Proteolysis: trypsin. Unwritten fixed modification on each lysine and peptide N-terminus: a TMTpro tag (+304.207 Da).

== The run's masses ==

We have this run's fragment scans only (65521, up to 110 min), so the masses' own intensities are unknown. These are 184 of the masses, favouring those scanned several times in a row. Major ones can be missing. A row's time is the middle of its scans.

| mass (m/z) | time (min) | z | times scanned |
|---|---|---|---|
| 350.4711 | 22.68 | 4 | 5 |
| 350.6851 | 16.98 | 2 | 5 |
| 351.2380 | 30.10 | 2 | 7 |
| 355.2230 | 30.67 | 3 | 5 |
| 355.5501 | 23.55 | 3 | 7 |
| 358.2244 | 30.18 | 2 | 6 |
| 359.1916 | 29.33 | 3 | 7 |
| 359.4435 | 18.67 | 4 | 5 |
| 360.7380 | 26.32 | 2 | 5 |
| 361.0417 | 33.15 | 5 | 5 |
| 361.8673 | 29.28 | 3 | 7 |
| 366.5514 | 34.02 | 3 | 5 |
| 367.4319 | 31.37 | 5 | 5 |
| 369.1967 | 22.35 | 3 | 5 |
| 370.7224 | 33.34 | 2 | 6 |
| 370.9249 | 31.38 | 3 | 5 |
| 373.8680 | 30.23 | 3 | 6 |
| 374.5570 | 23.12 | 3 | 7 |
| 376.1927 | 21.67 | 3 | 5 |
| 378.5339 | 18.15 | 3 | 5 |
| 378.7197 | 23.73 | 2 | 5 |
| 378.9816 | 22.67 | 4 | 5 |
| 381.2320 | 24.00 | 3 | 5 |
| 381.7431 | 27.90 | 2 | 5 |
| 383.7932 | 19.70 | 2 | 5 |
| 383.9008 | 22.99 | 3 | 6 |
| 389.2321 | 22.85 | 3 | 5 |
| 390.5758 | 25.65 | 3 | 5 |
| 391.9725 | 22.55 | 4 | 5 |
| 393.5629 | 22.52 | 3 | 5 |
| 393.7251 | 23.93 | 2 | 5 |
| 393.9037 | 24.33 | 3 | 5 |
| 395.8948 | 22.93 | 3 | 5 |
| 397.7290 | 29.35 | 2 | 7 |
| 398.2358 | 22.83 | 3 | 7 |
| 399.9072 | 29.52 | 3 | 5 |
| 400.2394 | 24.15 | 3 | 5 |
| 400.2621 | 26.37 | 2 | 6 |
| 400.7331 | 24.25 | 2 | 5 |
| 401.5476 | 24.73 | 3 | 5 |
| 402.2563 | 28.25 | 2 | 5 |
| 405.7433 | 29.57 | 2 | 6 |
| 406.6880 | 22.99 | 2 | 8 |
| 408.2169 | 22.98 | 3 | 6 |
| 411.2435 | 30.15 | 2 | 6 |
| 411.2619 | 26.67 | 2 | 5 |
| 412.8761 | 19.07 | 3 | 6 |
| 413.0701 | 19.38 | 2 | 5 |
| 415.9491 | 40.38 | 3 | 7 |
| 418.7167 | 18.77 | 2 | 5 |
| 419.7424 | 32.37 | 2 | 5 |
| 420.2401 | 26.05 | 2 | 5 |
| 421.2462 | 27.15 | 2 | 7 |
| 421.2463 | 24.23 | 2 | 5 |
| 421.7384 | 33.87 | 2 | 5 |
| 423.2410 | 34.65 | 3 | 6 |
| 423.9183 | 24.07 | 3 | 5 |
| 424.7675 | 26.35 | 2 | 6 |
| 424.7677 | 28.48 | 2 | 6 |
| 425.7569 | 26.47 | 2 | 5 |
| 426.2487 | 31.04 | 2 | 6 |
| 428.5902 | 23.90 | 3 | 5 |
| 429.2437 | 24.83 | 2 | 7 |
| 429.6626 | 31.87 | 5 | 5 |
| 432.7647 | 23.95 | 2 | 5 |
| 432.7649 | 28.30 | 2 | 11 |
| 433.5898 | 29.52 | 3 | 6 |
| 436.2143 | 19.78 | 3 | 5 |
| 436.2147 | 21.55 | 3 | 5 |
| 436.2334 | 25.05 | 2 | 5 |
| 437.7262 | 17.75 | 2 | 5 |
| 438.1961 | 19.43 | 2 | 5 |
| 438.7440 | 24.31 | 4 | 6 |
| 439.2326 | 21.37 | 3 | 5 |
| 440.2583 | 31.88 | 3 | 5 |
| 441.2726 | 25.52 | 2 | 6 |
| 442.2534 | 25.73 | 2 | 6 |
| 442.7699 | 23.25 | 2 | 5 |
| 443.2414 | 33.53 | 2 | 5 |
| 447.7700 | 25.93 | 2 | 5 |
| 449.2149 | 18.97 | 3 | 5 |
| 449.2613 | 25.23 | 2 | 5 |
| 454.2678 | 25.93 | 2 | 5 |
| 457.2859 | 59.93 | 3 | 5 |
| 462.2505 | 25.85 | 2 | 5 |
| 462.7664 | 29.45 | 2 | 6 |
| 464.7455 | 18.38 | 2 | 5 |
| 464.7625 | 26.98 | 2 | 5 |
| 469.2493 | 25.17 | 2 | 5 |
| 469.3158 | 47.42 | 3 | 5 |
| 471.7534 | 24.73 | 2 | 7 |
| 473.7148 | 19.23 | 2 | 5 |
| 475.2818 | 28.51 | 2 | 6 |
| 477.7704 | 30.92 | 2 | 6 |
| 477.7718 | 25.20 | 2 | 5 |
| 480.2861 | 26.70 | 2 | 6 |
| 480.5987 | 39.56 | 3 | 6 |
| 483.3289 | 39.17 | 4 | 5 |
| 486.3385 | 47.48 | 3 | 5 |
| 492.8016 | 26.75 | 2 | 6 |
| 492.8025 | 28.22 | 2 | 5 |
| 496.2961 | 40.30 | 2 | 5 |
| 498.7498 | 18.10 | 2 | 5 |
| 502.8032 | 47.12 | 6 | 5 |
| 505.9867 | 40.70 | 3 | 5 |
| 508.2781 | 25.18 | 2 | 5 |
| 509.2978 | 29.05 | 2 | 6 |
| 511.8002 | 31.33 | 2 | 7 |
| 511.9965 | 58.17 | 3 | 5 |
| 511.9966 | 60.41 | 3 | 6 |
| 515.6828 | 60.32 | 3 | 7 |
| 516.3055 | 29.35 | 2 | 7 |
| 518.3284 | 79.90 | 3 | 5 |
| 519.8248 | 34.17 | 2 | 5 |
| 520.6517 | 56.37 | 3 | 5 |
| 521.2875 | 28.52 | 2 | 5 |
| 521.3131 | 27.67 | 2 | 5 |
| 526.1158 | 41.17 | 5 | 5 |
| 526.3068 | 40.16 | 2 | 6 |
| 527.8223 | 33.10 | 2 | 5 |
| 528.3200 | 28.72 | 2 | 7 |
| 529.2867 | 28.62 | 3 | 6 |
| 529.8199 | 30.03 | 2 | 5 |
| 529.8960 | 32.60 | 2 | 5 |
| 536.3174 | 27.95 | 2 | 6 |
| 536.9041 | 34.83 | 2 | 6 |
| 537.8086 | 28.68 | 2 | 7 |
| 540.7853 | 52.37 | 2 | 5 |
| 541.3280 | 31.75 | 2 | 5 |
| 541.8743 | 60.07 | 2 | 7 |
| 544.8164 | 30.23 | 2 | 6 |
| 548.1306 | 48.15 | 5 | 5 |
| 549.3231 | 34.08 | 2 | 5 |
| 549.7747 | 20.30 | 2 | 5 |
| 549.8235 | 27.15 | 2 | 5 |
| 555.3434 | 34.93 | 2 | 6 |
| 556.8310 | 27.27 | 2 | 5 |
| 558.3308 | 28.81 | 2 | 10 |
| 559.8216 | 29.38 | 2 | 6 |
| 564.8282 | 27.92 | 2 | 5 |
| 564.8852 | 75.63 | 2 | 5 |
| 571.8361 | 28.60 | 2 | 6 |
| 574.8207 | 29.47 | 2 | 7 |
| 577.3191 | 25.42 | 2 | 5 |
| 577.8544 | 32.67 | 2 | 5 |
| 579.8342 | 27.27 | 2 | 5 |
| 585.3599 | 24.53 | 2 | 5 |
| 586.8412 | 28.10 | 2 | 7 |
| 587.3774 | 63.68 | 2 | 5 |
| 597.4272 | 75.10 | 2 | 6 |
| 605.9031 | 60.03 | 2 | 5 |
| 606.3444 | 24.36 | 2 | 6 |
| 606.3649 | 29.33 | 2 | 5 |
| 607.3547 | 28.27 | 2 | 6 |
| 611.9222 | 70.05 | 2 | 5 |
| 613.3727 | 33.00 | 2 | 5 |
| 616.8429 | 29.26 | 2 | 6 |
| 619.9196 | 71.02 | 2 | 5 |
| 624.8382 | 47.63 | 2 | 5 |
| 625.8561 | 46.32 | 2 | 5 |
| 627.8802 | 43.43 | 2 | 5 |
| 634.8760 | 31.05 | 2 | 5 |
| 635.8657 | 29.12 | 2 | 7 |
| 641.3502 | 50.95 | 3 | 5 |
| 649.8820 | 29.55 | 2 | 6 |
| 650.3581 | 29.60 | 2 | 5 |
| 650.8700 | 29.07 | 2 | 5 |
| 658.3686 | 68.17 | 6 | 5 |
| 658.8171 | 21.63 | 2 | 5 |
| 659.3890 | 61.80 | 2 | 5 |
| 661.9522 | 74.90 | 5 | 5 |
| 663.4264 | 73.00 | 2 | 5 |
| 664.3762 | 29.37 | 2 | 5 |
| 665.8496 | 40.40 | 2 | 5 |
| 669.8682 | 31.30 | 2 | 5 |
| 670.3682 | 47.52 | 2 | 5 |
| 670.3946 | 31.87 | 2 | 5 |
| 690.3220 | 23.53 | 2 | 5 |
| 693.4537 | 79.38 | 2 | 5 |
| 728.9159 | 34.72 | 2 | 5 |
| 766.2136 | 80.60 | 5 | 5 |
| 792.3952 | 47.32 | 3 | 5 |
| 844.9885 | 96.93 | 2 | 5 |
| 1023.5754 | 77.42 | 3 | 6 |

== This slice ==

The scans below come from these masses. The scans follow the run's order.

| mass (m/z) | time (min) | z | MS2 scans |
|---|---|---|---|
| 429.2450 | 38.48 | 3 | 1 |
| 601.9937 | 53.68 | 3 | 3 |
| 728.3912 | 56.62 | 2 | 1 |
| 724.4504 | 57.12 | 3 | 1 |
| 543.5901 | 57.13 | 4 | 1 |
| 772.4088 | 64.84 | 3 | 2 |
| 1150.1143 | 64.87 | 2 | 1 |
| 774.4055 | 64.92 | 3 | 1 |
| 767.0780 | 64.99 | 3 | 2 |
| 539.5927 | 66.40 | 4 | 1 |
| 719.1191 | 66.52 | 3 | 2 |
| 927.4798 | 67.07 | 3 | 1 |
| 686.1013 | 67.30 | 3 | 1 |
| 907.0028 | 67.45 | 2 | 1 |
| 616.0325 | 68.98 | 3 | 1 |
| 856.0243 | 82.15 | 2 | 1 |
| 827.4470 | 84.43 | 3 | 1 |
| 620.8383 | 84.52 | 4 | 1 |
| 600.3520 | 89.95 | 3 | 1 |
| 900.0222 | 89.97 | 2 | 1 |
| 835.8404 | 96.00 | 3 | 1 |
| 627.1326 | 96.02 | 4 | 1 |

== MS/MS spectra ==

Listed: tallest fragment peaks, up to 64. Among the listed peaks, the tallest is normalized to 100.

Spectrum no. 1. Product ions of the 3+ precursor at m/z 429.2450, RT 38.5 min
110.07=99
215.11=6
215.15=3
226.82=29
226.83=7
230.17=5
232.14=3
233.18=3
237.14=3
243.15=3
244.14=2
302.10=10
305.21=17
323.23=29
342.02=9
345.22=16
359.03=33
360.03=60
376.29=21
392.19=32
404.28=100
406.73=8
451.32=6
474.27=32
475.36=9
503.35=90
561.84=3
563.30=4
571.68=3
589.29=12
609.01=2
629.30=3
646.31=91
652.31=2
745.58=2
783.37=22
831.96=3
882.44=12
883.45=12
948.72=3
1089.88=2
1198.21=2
Rank 1: VVHGDELGR - 0.99
Assignments: 232.14 (y2), 345.22 (y3), 474.27 (y4), 589.29 (y5), 646.31 (y6), 783.37 (y7), 392.19 (y7++), 882.44 (y8), 404.28 (b1), 503.35 (b2), 406.73 (b5++), 215.11 (y2-NH3), 376.29 (a1), 475.36 (a2), 237.14 (int(VH)), 302.10 (int(GDE)), 110.07 (imm(H)), 305.21 (cleaved tag), 883.45 (y8 isotope)

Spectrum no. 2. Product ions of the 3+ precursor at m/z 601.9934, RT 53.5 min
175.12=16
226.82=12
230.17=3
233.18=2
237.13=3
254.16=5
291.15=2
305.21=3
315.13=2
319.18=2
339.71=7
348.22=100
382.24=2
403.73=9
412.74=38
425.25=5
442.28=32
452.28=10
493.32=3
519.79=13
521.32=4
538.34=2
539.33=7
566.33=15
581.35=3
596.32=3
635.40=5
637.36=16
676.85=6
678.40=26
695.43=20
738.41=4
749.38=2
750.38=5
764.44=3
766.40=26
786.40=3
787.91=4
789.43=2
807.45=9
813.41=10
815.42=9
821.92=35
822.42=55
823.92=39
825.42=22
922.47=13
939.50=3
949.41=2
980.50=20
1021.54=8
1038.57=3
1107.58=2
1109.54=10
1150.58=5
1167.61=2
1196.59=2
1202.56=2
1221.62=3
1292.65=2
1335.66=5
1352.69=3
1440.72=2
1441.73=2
Rank 1: FNAEVDEPRPGLR - 0.99
Assignments: 175.12 (y1), 442.28 (y4), 695.43 (y6), 348.22 (y6++), 412.74 (y7++), 939.50 (y8), 1038.57 (y9), 519.79 (y9++), 1167.61 (y10), 1352.69 (y12), 676.85 (y12++), 452.28 (b1), 566.33 (b2), 637.36 (b3), 766.40 (b4), 980.50 (b6), 1109.54 (b7), 425.25 (y4-NH3), 581.35 (y5-NH3), 678.40 (y6-NH3), 339.71 (y6-NH3++), 807.45 (y7-NH3), 403.73 (y7-H2O++), 922.47 (y8-NH3), 1021.54 (y9-NH3), 1150.58 (y10-NH3), 1221.62 (y11-NH3), 1335.66 (y12-NH3), 749.38 (b4-NH3), 1441.73 (b10-H2O), 750.38 (b11-NH3++), 738.41 (a4), 596.32 (precursor-NH3+++), 254.16 (int(PR)), 315.13 (int(NAE)), 521.32 (int(PRPGL)), 305.21 (cleaved tag)

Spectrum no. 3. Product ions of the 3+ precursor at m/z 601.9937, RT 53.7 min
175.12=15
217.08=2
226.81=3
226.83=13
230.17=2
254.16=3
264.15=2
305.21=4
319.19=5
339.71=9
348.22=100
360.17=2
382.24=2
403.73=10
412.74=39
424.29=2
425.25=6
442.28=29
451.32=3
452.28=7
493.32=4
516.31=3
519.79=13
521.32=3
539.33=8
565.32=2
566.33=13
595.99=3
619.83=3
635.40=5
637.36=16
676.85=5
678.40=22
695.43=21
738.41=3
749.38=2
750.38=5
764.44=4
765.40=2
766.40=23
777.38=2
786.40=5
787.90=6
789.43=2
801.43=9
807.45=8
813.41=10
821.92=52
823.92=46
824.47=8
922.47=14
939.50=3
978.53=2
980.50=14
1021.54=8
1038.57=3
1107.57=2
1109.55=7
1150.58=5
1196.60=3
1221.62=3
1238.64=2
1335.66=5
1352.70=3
Same precursor as scan 2 and at about the same time. Shared peaks include that scan's y6, y6++, y7++, y8, y9, y9++, y12 and y12++.
Rank 1: FNAEVDEPRPGLR - 0.99
Assignments: 175.12 (y1), 442.28 (y4), 695.43 (y6), 348.22 (y6++), 824.47 (y7), 412.74 (y7++), 939.50 (y8), 1038.57 (y9), 519.79 (y9++), 1238.64 (y11), 619.83 (y11++), 1352.70 (y12), 676.85 (y12++), 452.28 (b1), 566.33 (b2), 637.36 (b3), 766.40 (b4), 980.50 (b6), 1109.55 (b7), 425.25 (y4-NH3), 678.40 (y6-NH3), 339.71 (y6-NH3++), 807.45 (y7-NH3), 403.73 (y7-H2O++), 922.47 (y8-NH3), 1021.54 (y9-NH3), 1150.58 (y10-NH3), 1221.62 (y11-NH3), 1335.66 (y12-NH3), 749.38 (b4-NH3), 750.38 (b11-NH3++), 424.29 (a1), 738.41 (a4), 595.99 (precursor-H2O+++), 254.16 (int(PR)), 521.32 (int(PRPGL)), 305.21 (cleaved tag)

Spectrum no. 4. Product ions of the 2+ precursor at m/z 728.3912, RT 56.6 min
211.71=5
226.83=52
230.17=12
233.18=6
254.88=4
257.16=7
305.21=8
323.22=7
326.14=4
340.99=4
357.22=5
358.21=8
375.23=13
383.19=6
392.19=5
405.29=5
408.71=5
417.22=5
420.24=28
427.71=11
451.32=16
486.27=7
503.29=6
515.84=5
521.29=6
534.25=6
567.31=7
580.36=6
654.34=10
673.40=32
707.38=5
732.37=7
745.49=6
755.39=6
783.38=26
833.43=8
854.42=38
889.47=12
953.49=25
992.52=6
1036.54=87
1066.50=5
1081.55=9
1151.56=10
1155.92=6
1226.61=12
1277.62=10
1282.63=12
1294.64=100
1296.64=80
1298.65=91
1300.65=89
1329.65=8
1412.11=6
Rank 1: DFSEAVQTVR - 0.99
Assignments: 375.23 (y3), 503.29 (y4), 673.40 (y6), 889.47 (y8), 1036.54 (y9), 420.24 (b1), 567.31 (b2), 654.34 (b3), 783.38 (b4), 854.42 (b5), 953.49 (b6), 1081.55 (b7), 257.16 (y2-NH3), 358.21 (y3-NH3), 486.27 (y4-NH3), 305.21 (cleaved tag)

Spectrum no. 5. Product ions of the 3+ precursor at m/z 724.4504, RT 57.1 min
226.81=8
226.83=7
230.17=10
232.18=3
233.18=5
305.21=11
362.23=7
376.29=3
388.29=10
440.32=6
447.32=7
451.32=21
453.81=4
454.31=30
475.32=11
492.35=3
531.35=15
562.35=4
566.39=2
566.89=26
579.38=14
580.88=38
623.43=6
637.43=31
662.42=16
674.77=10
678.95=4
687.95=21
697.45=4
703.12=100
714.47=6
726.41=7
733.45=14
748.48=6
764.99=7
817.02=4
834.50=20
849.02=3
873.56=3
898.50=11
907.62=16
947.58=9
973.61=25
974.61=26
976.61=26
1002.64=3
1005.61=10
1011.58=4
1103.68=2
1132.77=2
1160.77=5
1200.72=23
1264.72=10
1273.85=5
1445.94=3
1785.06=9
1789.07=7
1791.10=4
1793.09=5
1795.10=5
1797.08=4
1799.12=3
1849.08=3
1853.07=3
Rank 1: GIKPGVITAM(ox)QK - 0.99
Assignments: 451.32 (y1), 579.38 (y2), 726.41 (y3), 898.50 (y5), 1011.58 (y6), 1264.72 (y9), 849.02 (y10++), 362.23 (b1), 475.32 (b2), 907.62 (b3), 454.31 (b3++), 531.35 (b5++), 1160.77 (b6), 580.88 (b6++), 1273.85 (b7), 637.43 (b7++), 687.95 (b8++), 1445.94 (b9), 562.35 (y2-NH3), 662.42 (y3-CH4SO), 733.45 (y4-CH4SO), 834.50 (y5-CH4SO), 947.58 (y6-CH4SO), 1103.68 (y8-CH4SO), 1200.72 (y9-CH4SO), 817.02 (y10-CH4SO++), 1793.09 (y11-NH3), 678.95 (b8-H2O++), 714.47 (b9-H2O++), 447.32 (a2), 1132.77 (a6), 703.12 (precursor-CH4SO+++), 305.21 (cleaved tag)

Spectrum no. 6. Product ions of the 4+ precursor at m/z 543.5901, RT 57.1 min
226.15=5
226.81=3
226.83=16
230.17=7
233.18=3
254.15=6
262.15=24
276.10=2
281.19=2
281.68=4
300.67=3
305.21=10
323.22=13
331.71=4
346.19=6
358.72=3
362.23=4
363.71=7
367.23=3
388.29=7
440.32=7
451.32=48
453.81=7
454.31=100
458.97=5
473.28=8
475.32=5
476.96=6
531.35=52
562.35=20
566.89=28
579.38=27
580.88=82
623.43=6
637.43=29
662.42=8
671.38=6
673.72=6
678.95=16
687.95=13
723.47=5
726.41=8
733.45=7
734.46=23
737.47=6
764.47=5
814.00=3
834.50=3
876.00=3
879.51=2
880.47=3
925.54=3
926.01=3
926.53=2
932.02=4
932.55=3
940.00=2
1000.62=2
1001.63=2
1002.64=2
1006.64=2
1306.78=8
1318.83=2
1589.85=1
Same neutral mass as scan 5, at another charge and at about the same time. The peaks in common include scan 5's b3++, b5++, b6++, b7++, b8++, y1, y2 and y3.
Rank 1: GIKPGVITAM(ox)QK - 0.99
Assignments: 451.32 (y1), 579.38 (y2), 726.41 (y3), 363.71 (y3++), 362.23 (b1), 475.32 (b2), 454.31 (b3++), 531.35 (b5++), 580.88 (b6++), 637.43 (b7++), 687.95 (b8++), 723.47 (b9++), 562.35 (y2-NH3), 281.68 (y2-NH3++), 662.42 (y3-CH4SO), 331.71 (y3-CH4SO++), 733.45 (y4-CH4SO), 834.50 (y5-CH4SO), 678.95 (b8-H2O++), 254.15 (int(PGV)), 276.10 (int(M(ox)Q)), 367.23 (int(PGVI)), 305.21 (cleaved tag)

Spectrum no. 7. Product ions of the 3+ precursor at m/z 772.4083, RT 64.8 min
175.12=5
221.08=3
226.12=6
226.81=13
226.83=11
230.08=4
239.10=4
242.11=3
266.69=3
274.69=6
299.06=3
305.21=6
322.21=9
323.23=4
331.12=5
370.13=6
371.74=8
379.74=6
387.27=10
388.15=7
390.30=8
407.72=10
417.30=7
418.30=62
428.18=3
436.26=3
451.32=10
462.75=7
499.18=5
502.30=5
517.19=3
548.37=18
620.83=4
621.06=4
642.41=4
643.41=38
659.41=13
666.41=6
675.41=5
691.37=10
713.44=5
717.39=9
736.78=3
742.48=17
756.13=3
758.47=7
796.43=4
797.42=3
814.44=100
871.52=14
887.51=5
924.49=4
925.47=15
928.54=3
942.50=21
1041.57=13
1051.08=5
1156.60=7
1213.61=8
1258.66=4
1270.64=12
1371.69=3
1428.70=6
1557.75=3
Rank 1: none found

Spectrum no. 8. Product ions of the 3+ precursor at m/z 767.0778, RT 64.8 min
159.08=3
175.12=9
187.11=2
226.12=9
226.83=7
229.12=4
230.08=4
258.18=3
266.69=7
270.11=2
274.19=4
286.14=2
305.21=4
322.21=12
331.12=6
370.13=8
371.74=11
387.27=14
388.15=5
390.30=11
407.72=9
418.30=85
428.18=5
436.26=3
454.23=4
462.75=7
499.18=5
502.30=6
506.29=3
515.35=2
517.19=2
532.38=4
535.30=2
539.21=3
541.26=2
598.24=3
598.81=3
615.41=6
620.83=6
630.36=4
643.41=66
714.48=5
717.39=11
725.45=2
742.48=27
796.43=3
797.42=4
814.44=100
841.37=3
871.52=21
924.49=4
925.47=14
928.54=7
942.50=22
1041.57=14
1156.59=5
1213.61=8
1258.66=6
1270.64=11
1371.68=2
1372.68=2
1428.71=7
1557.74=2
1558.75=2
Rank 1: LPQVEGTGGDVQPSQDLVR - 0.99
Assignments: 175.12 (y1), 274.19 (y2), 387.27 (y3), 502.30 (y4), 630.36 (y5), 717.39 (y6), 814.44 (y7), 407.72 (y7++), 942.50 (y8), 1041.57 (y9), 1156.59 (y10), 1213.61 (y11), 1270.64 (y12), 1371.68 (y13), 1428.71 (y14), 1557.74 (y15), 418.30 (b1), 515.35 (b2), 643.41 (b3), 742.48 (b4), 871.52 (b5), 928.54 (b6), 1258.66 (b10), 796.43 (y7-H2O), 797.42 (y7-NH3), 924.49 (y8-H2O), 925.47 (y8-NH3), 462.75 (y8-H2O++), 725.45 (b4-NH3), 390.30 (a1), 615.41 (a3), 714.48 (a4), 159.08 (int(GT)), 226.12 (int(PQ)), 229.12 (int(VE)), 230.08 (int(GGD)), 286.14 (int(VEG)), 331.12 (int(SQD)), 428.18 (int(PSQD)), 454.23 (int(PQVE)), 541.26 (int(PSQDL)), 305.21 (cleaved tag), 1372.68 (y13 isotope), 1558.75 (y15 isotope)

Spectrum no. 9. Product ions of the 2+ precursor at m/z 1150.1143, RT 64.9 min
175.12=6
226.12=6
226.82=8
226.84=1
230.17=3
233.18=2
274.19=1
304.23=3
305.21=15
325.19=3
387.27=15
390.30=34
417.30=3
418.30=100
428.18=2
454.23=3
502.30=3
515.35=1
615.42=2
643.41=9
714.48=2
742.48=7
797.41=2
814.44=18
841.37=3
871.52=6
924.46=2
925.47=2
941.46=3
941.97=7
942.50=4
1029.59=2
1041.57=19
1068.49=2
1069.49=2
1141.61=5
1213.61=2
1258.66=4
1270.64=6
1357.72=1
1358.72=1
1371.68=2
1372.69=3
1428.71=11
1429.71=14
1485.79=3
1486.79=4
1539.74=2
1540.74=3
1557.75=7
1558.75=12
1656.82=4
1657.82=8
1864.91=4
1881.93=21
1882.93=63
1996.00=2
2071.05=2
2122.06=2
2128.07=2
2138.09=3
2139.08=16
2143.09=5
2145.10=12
Same neutral mass as scan 8, at another charge and at about the same time. Recurring here: scan 8's y7, y8, y9, y11, y12, y13, y14 and y15.
Rank 1: LPQVEGTGGDVQPSQDLVR - 0.99
Assignments: 175.12 (y1), 274.19 (y2), 387.27 (y3), 502.30 (y4), 814.44 (y7), 942.50 (y8), 1041.57 (y9), 1213.61 (y11), 1270.64 (y12), 1371.68 (y13), 1428.71 (y14), 1557.75 (y15), 1656.82 (y16), 1881.93 (y18), 941.46 (y18++), 418.30 (b1), 515.35 (b2), 643.41 (b3), 742.48 (b4), 871.52 (b5), 1029.59 (b7), 1258.66 (b10), 1357.72 (b11), 1485.79 (b12), 797.41 (y7-NH3), 925.47 (y8-NH3), 1539.74 (y15-H2O), 1864.91 (y18-NH3), 390.30 (a1), 615.42 (a3), 714.48 (a4), 1141.61 (precursor-NH3++), 226.12 (int(PQ)), 325.19 (int(PQV)), 428.18 (int(PSQD)), 454.23 (int(PQVE)), 305.21 (cleaved tag), 1358.72 (b11 isotope), 1429.71 (y14 isotope), 1486.79 (b12 isotope), 1540.74 (y15-H2O isotope), 1558.75 (y15 isotope), 1657.82 (y16 isotope)

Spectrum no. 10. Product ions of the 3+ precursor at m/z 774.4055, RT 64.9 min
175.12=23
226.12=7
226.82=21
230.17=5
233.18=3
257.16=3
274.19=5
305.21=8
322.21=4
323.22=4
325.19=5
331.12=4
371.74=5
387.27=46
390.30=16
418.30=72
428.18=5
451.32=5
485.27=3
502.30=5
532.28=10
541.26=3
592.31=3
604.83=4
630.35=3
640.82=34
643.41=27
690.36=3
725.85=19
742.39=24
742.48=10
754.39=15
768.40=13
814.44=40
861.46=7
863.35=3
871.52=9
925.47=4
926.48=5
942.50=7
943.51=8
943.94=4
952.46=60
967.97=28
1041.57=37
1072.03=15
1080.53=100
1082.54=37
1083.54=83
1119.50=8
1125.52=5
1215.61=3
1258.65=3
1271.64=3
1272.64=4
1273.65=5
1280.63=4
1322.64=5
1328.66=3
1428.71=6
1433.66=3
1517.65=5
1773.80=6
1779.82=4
Compared with scan 9, the neutral mass is about 21.98 Da heavier. The peaks in common include scan 9's y1, y2, y3, y4, y7, y8, y9 and y14. Shifted by that mass, divided by the ion's charge: that scan's b10 to 1280.63, y18++ to 952.46.
Rank 1: LPQVEGTGGDVQPSQDLVR with a sodium ion in place of a proton (+21.982 Da); the site is not settled - 0.90
Assignments: 175.12 (y1), 274.19 (y2), 387.27 (y3), 502.30 (y4), 630.35 (y5), 814.44 (y7), 942.50 (y8), 1041.57 (y9), 1428.71 (y14), 952.46 (y18++), 418.30 (b1), 643.41 (b3), 742.48 (b4), 1280.63 (b10), 257.16 (y2-NH3), 485.27 (y4-NH3), 925.47 (y8-NH3), 943.94 (y18-NH3++), 390.30 (a1), 768.40 (precursor-H2O+++), 226.12 (int(PQ)), 325.19 (int(PQV)), 331.12 (int(SQD)), 428.18 (int(PSQD)), 541.26 (int(PSQDL)), 305.21 (cleaved tag), 943.51 (y8 isotope)

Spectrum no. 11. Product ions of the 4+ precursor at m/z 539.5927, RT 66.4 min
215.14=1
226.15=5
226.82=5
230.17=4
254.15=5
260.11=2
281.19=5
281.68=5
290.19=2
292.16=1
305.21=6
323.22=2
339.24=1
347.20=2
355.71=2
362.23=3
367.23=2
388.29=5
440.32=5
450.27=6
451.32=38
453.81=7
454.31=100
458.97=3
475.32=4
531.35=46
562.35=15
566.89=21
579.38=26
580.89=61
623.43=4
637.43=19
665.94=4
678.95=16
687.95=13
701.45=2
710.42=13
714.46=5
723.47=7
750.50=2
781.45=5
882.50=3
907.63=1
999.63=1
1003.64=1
Relative to scan 5, the neutral mass is about 15.99 Da lighter. The peaks in common include scan 5's b3, b3++, b5++, b6++, b7++, b8++, y1 and y2. Moved by the same mass: scan 5's y3 to 710.42, y5 to 882.50.
Rank 1: GIKPGVITAMQK - 0.99
Assignments: 451.32 (y1), 579.38 (y2), 290.19 (y2++), 710.42 (y3), 355.71 (y3++), 781.45 (y4), 882.50 (y5), 362.23 (b1), 475.32 (b2), 907.63 (b3), 454.31 (b3++), 531.35 (b5++), 580.89 (b6++), 637.43 (b7++), 687.95 (b8++), 723.47 (b9++), 562.35 (y2-NH3), 281.68 (y2-NH3++), 347.20 (y3-NH3++), 678.95 (b8-H2O++), 714.46 (b9-H2O++), 215.14 (int(IT)), 254.15 (int(PGV)), 260.11 (int(MQ)), 367.23 (int(PGVI)), 305.21 (cleaved tag)

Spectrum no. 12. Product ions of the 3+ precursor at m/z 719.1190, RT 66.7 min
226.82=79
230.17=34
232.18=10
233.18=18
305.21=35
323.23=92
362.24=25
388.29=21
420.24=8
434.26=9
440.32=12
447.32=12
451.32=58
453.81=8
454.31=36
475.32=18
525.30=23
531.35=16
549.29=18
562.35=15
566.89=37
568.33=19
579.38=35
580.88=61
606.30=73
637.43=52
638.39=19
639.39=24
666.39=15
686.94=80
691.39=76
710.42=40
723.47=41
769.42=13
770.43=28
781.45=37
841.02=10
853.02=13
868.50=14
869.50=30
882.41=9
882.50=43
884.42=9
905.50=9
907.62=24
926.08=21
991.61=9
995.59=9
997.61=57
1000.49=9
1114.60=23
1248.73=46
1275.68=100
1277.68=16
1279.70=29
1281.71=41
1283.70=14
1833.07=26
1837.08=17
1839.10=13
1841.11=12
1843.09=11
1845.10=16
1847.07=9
Same neutral mass as scan 11, at another charge and at about the same time. Shared peaks include scan 11's b6++, b7++, b9++, y1, y2, y3, y4 and y5.
Rank 1: GIKPGVITAMQK - 0.99
Assignments: 451.32 (y1), 579.38 (y2), 710.42 (y3), 781.45 (y4), 882.50 (y5), 995.59 (y6), 1248.73 (y9), 841.02 (y10++), 362.24 (b1), 475.32 (b2), 907.62 (b3), 454.31 (b3++), 531.35 (b5++), 580.88 (b6++), 637.43 (b7++), 723.47 (b9++), 853.02 (b11++), 562.35 (y2-NH3), 447.32 (a2), 305.21 (cleaved tag)

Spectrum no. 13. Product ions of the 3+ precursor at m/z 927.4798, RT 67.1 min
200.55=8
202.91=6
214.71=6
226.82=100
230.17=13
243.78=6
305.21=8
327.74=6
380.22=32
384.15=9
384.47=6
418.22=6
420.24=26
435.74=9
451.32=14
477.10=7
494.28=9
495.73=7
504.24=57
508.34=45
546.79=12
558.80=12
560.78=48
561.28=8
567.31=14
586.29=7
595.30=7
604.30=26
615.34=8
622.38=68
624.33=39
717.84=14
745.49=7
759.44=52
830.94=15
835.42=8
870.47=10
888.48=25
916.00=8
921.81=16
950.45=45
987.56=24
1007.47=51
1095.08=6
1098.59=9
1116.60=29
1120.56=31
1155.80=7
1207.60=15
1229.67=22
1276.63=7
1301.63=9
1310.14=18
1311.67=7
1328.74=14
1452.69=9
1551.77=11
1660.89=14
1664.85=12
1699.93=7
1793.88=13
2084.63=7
Rank 1: DFGPNDGISSSAVIEVEHNGK - 0.99
Assignments: 451.32 (y1), 508.34 (y2), 622.38 (y3), 759.44 (y4), 380.22 (y4++), 888.48 (y5), 987.56 (y6), 494.28 (y6++), 1116.60 (y7), 558.80 (y7++), 1229.67 (y8), 615.34 (y8++), 1328.74 (y9), 1660.89 (y13), 830.94 (y13++), 916.00 (y15++), 420.24 (b1), 567.31 (b2), 624.33 (b3), 835.42 (b5), 950.45 (b6), 1007.47 (b7), 1120.56 (b8), 1207.60 (b9), 1452.69 (b12), 1551.77 (b13), 1664.85 (b14), 1793.88 (b15), 870.47 (y5-H2O), 435.74 (y5-H2O++), 1098.59 (y7-H2O), 921.81 (precursor-NH3+++), 384.15 (int(GPND)), 305.21 (cleaved tag)

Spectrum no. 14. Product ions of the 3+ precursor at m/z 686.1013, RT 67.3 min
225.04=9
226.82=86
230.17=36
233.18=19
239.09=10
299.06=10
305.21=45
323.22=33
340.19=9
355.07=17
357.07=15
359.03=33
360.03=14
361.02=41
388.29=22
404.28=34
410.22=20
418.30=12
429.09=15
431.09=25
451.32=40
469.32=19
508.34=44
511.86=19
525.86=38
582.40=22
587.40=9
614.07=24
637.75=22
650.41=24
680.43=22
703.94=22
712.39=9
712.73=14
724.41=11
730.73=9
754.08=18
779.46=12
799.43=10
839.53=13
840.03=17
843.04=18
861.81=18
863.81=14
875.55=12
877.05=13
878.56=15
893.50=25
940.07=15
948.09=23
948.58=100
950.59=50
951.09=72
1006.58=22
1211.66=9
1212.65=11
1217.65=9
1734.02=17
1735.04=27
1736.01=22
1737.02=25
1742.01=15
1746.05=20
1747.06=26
Rank 1: VKTLLNEKAGA - 0.99
Assignments: 650.41 (y4), 779.46 (y5), 893.50 (y6), 1006.58 (y7), 404.28 (b1), 469.32 (b3++), 525.86 (b4++), 582.40 (b5++), 703.94 (b7++), 680.43 (precursor-NH3+++), 305.21 (cleaved tag)

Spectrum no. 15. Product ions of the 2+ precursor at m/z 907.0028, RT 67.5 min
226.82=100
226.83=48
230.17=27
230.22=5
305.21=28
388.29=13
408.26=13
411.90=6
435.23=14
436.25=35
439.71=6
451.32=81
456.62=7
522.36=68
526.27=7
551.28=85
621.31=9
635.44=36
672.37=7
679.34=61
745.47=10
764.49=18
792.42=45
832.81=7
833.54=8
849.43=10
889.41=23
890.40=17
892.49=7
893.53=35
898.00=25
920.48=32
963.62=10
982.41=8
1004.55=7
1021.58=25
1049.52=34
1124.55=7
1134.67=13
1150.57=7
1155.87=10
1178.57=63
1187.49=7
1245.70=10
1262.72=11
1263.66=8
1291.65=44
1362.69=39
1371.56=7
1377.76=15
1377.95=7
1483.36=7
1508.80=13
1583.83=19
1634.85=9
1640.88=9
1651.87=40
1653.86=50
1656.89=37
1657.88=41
Rank 1: MDQLQEEIAK - 0.99
Assignments: 451.32 (y1), 522.36 (y2), 635.44 (y3), 764.49 (y4), 893.53 (y5), 1021.58 (y6), 1134.67 (y7), 1262.72 (y8), 1377.76 (y9), 436.25 (b1), 551.28 (b2), 679.34 (b3), 792.42 (b4), 920.48 (b5), 1049.52 (b6), 1178.57 (b7), 1291.65 (b8), 1362.69 (b9), 1004.55 (y6-NH3), 1245.70 (y8-NH3), 408.26 (a1), 892.49 (a5), 1150.57 (a7), 1263.66 (a8), 898.00 (precursor-H2O++), 305.21 (cleaved tag)

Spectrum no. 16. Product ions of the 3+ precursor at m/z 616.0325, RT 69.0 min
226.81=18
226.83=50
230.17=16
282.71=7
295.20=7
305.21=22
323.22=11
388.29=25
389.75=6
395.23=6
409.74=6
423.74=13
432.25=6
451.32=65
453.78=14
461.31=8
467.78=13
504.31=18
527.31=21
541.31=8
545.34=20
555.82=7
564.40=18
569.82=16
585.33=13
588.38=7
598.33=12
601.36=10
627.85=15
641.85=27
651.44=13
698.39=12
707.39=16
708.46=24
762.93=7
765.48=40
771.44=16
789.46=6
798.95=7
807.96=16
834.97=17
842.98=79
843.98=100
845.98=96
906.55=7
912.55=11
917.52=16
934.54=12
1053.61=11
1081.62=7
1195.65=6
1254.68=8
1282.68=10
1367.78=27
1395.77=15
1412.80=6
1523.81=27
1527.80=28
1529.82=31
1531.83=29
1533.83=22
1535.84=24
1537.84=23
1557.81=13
Rank 1: RTPFGAFGGSLK - 0.99
Assignments: 451.32 (y1), 564.40 (y2), 282.71 (y2++), 651.44 (y3), 708.46 (y4), 765.48 (y5), 912.55 (y6), 461.31 (b1), 432.25 (b5++), 934.54 (b6), 467.78 (b6++), 1081.62 (b7), 541.31 (b7++), 569.82 (b8++), 1195.65 (b9), 598.33 (b9++), 1282.68 (b10), 641.85 (b10++), 1395.77 (b11), 698.39 (b11++), 585.33 (y9-H2O++), 1367.78 (y11-H2O), 545.34 (b2-NH3), 789.46 (b4-NH3), 395.23 (b4-NH3++), 423.74 (b5-NH3++), 917.52 (b6-NH3), 906.55 (a6), 1053.61 (a7), 305.21 (cleaved tag)

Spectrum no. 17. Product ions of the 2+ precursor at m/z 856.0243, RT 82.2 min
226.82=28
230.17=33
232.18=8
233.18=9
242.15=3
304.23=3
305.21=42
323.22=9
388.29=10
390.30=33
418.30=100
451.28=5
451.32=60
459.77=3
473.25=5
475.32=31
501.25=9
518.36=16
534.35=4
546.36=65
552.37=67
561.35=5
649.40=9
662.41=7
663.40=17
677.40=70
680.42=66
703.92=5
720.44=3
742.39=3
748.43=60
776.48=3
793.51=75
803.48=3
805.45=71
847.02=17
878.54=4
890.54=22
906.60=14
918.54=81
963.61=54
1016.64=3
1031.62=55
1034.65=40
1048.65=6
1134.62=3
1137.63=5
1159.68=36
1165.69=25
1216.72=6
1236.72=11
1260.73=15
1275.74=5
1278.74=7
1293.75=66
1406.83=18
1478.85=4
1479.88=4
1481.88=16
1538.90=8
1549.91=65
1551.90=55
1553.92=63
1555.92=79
Rank 1: IGAMAGILQTK - 0.99
Assignments: 451.32 (y1), 552.37 (y2), 680.42 (y3), 793.51 (y4), 906.60 (y5), 963.61 (y6), 1034.65 (y7), 1165.69 (y8), 1236.72 (y9), 1293.75 (y10), 418.30 (b1), 475.32 (b2), 546.36 (b3), 677.40 (b4), 748.43 (b5), 805.45 (b6), 918.54 (b7), 1031.62 (b8), 1159.68 (b9), 1260.73 (b10), 534.35 (y2-H2O), 662.41 (y3-H2O), 663.40 (y3-NH3), 776.48 (y4-NH3), 1016.64 (y7-H2O), 1275.74 (y10-H2O), 390.30 (a1), 518.36 (a3), 649.40 (a4), 720.44 (a5), 890.54 (a7), 847.02 (precursor-H2O++), 242.15 (int(LQ)), 305.21 (cleaved tag)

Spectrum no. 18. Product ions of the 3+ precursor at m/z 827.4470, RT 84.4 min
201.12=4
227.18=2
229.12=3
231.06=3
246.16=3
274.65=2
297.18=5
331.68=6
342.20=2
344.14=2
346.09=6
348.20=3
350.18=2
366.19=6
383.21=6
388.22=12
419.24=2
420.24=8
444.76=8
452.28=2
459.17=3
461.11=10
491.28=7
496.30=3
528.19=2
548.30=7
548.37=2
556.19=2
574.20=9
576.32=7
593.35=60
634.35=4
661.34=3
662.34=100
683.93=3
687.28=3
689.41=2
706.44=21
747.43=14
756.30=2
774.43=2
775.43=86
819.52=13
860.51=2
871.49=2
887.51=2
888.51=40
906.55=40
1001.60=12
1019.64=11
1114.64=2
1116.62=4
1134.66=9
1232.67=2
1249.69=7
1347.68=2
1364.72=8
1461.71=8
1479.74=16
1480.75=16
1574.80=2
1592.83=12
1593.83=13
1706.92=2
Rank 1: DAGNIIIDDDDISLLPLHAR - 0.99
Assignments: 246.16 (y2), 383.21 (y3), 496.30 (y4), 593.35 (y5), 297.18 (y5++), 706.44 (y6), 819.52 (y7), 906.55 (y8), 1019.64 (y9), 1134.66 (y10), 1249.69 (y11), 1364.72 (y12), 1479.74 (y13), 1592.83 (y14), 420.24 (b1), 491.28 (b2), 548.30 (b3), 662.34 (b4), 775.43 (b5), 888.51 (b6), 1001.60 (b7), 1116.62 (b8), 1461.71 (b11), 1574.80 (b12), 366.19 (y3-NH3), 576.32 (y5-NH3), 689.41 (y6-NH3), 1232.67 (y11-NH3), 1347.68 (y12-NH3), 871.49 (b6-NH3), 634.35 (a4), 747.43 (a5), 860.51 (a6), 201.12 (int(IS)), 227.18 (int(II)), 229.12 (int(ID)), 231.06 (int(DD)), 342.20 (int(IID)), 344.14 (int(IDD)), 346.09 (int(DDD)), 348.20 (int(PLH)), 419.24 (int(PLHA)), 459.17 (int(IDDD)), 461.11 (int(DDDD)), 1480.75 (y13 isotope), 1593.83 (y14 isotope)

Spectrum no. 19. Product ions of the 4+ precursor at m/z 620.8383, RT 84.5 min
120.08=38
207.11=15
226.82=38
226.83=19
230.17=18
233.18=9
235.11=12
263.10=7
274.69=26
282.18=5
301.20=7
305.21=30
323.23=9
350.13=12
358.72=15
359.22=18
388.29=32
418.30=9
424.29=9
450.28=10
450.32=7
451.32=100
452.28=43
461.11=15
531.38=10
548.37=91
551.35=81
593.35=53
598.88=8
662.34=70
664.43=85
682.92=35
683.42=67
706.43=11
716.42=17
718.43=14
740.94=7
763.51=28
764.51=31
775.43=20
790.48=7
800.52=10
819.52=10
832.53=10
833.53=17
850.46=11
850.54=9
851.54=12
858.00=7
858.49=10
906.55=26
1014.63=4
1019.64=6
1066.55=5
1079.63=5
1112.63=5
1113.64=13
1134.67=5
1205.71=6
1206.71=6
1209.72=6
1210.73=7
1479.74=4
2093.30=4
Same neutral mass as scan 18, at another charge and at about the same time. The peaks in common include scan 18's b5, y5, y6, y7, y8, y9, y10 and y13.
Rank 1: DAGNIIIDDDDISLLPLHAR - 0.90
Assignments: 593.35 (y5), 706.43 (y6), 819.52 (y7), 906.55 (y8), 1019.64 (y9), 1134.67 (y10), 1479.74 (y13), 662.34 (b4), 775.43 (b5), 305.21 (cleaved tag)

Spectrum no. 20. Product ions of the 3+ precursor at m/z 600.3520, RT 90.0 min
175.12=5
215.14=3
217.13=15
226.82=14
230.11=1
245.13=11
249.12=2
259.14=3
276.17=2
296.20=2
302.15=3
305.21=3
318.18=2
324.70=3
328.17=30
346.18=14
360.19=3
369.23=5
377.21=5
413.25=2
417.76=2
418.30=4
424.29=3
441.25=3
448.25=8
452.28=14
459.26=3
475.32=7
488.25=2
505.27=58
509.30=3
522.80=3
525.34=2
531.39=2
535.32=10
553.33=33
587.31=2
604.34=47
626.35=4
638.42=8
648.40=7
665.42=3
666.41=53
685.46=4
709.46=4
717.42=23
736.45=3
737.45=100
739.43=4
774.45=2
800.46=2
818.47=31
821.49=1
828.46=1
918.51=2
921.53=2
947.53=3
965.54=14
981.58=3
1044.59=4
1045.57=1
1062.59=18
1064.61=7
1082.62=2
Rank 1: FTLAPFTLVGATTR - 0.99
Assignments: 175.12 (y1), 276.17 (y2), 377.21 (y3), 448.25 (y4), 505.27 (y5), 604.34 (y6), 717.42 (y7), 818.47 (y8), 965.54 (y9), 1062.59 (y10), 452.28 (b1), 553.33 (b2), 666.41 (b3), 737.45 (b4), 981.58 (b6), 1082.62 (b7), 259.14 (y2-NH3), 360.19 (y3-NH3), 488.25 (y5-NH3), 587.31 (y6-NH3), 800.46 (y8-H2O), 947.53 (y9-H2O), 1044.59 (y10-H2O), 1045.57 (y10-NH3), 522.80 (y10-H2O++), 535.32 (b2-H2O), 648.40 (b3-H2O), 1064.61 (b7-H2O), 424.29 (a1), 525.34 (a2), 638.42 (a3), 709.46 (a4), 215.14 (int(TL)), 217.13 (int(PF-CO)), 230.11 (int(GAT)), 245.13 (int(PF)), 249.12 (int(FT)), 328.17 (int(PFT-H2O)), 346.18 (int(PFT)), 459.26 (int(PFTL)), 305.21 (cleaved tag)

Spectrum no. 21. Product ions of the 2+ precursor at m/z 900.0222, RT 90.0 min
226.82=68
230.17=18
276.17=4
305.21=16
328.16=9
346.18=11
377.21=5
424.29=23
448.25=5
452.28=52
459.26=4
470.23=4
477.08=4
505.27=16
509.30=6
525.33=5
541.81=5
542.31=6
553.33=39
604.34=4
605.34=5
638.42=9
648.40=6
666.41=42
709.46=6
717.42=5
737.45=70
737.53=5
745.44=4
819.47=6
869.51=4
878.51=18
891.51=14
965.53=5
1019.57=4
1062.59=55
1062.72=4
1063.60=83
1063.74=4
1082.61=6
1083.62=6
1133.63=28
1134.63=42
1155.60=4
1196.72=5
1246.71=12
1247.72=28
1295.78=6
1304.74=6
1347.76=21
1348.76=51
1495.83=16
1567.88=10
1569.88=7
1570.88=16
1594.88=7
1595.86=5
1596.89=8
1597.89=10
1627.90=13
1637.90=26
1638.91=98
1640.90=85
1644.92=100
The same neutral mass as scan 20, at another charge and at about the same time. The peaks in common include scan 20's y2, y3, y4, y5, y6, y7, y9 and y10.
Rank 1: FTLAPFTLVGATTR - 0.99
Assignments: 276.17 (y2), 377.21 (y3), 448.25 (y4), 505.27 (y5), 604.34 (y6), 717.42 (y7), 965.53 (y9), 1062.59 (y10), 1133.63 (y11), 1246.71 (y12), 1347.76 (y13), 452.28 (b1), 553.33 (b2), 666.41 (b3), 737.45 (b4), 1082.61 (b7), 648.40 (b3-H2O), 424.29 (a1), 525.33 (a2), 638.42 (a3), 709.46 (a4), 891.51 (precursor-NH3++), 328.16 (int(PFT-H2O)), 346.18 (int(PFT)), 459.26 (int(PFTL)), 305.21 (cleaved tag), 1083.62 (b7 isotope)

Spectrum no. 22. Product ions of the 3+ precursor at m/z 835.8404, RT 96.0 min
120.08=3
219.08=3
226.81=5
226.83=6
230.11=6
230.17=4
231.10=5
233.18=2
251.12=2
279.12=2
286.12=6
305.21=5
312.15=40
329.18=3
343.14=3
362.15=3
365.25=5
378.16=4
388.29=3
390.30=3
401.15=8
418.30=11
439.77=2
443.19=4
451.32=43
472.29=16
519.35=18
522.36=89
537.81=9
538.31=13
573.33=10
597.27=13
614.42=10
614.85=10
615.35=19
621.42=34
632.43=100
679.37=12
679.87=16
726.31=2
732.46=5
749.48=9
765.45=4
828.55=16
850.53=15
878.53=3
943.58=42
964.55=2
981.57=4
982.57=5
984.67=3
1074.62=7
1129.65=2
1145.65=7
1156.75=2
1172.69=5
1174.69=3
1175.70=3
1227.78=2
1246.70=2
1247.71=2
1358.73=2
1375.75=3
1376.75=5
Rank 1: IFEALESALATATKK - 0.90
Assignments: 451.32 (y1), 984.67 (y3), 1156.75 (y5), 1227.78 (y6), 418.30 (b1), 765.45 (b4), 878.53 (b5), 390.30 (a1), 120.08 (imm(F)), 305.21 (cleaved tag)
Likely also present: LTIPVDMATEFMTQVAK (3+, m/z 835.13): 519.35 (b2), 522.36 (y2), 621.42 (y3), 632.43 (b3), 749.48 (y4), 828.55 (b5), 850.53 (y5), 943.58 (b6), 981.57 (y6), 1074.62 (b7), 1145.65 (b8), 1246.70 (b9), 1358.73 (y9), 1375.75 (b10)

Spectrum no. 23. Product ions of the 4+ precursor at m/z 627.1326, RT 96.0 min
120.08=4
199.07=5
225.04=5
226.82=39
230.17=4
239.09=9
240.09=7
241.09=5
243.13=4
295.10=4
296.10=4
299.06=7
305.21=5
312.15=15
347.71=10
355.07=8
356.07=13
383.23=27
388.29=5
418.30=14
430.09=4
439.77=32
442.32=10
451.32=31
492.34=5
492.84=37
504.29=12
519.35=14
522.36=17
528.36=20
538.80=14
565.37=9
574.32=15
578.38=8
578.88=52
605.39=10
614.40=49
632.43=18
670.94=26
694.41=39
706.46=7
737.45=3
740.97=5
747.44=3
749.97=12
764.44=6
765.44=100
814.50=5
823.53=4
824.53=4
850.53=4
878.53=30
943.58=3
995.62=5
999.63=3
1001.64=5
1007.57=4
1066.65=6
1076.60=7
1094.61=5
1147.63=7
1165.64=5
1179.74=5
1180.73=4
Same neutral mass as scan 22, in a different charge state and at about the same time. The peaks in common include scan 22's b1, b4, b5 and y1.
Rank 1: IFEALESALATATKK - 0.99
Assignments: 451.32 (y1), 442.32 (y2++), 492.84 (y3++), 528.36 (y4++), 578.88 (y5++), 614.40 (y6++), 670.94 (y7++), 706.46 (y8++), 749.97 (y9++), 814.50 (y10++), 418.30 (b1), 565.37 (b2), 694.41 (b3), 765.44 (b4), 878.53 (b5), 1007.57 (b6), 1094.61 (b7), 1165.64 (b8), 519.35 (y4-H2O++), 605.39 (y6-H2O++), 740.97 (y9-H2O++), 747.44 (b4-H2O), 1076.60 (b7-H2O), 1147.63 (b8-H2O), 737.45 (a4), 850.53 (a5), 243.13 (int(LE)), 120.08 (imm(F)), 305.21 (cleaved tag)

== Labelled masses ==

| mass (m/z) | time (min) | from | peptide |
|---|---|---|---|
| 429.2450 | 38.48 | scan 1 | VVHGDELGR |
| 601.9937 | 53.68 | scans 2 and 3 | FNAEVDEPRPGLR |
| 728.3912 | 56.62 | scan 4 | DFSEAVQTVR |
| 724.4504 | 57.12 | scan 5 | GIKPGVITAM(ox)QK |
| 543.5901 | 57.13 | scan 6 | GIKPGVITAM(ox)QK |
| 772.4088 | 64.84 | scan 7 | no label |
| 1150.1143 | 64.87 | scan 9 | LPQVEGTGGDVQPSQDLVR |
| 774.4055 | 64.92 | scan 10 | LPQVEGTGGDVQPSQDLVR and a sodium ion in place of a proton (+21.982 Da), position not fixed by the fragments |
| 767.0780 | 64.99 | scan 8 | LPQVEGTGGDVQPSQDLVR |
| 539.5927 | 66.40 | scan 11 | GIKPGVITAMQK |
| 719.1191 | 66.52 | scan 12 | GIKPGVITAMQK |
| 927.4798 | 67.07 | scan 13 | DFGPNDGISSSAVIEVEHNGK |
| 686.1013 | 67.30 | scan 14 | VKTLLNEKAGA |
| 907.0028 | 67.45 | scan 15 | MDQLQEEIAK |
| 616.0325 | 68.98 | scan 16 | RTPFGAFGGSLK |
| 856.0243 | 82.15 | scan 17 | IGAMAGILQTK |
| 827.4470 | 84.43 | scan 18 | DAGNIIIDDDDISLLPLHAR |
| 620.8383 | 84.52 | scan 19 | DAGNIIIDDDDISLLPLHAR |
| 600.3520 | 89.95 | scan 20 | FTLAPFTLVGATTR |
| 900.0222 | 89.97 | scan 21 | FTLAPFTLVGATTR |
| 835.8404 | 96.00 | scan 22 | IFEALESALATATKK |
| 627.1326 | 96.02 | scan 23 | IFEALESALATATKK |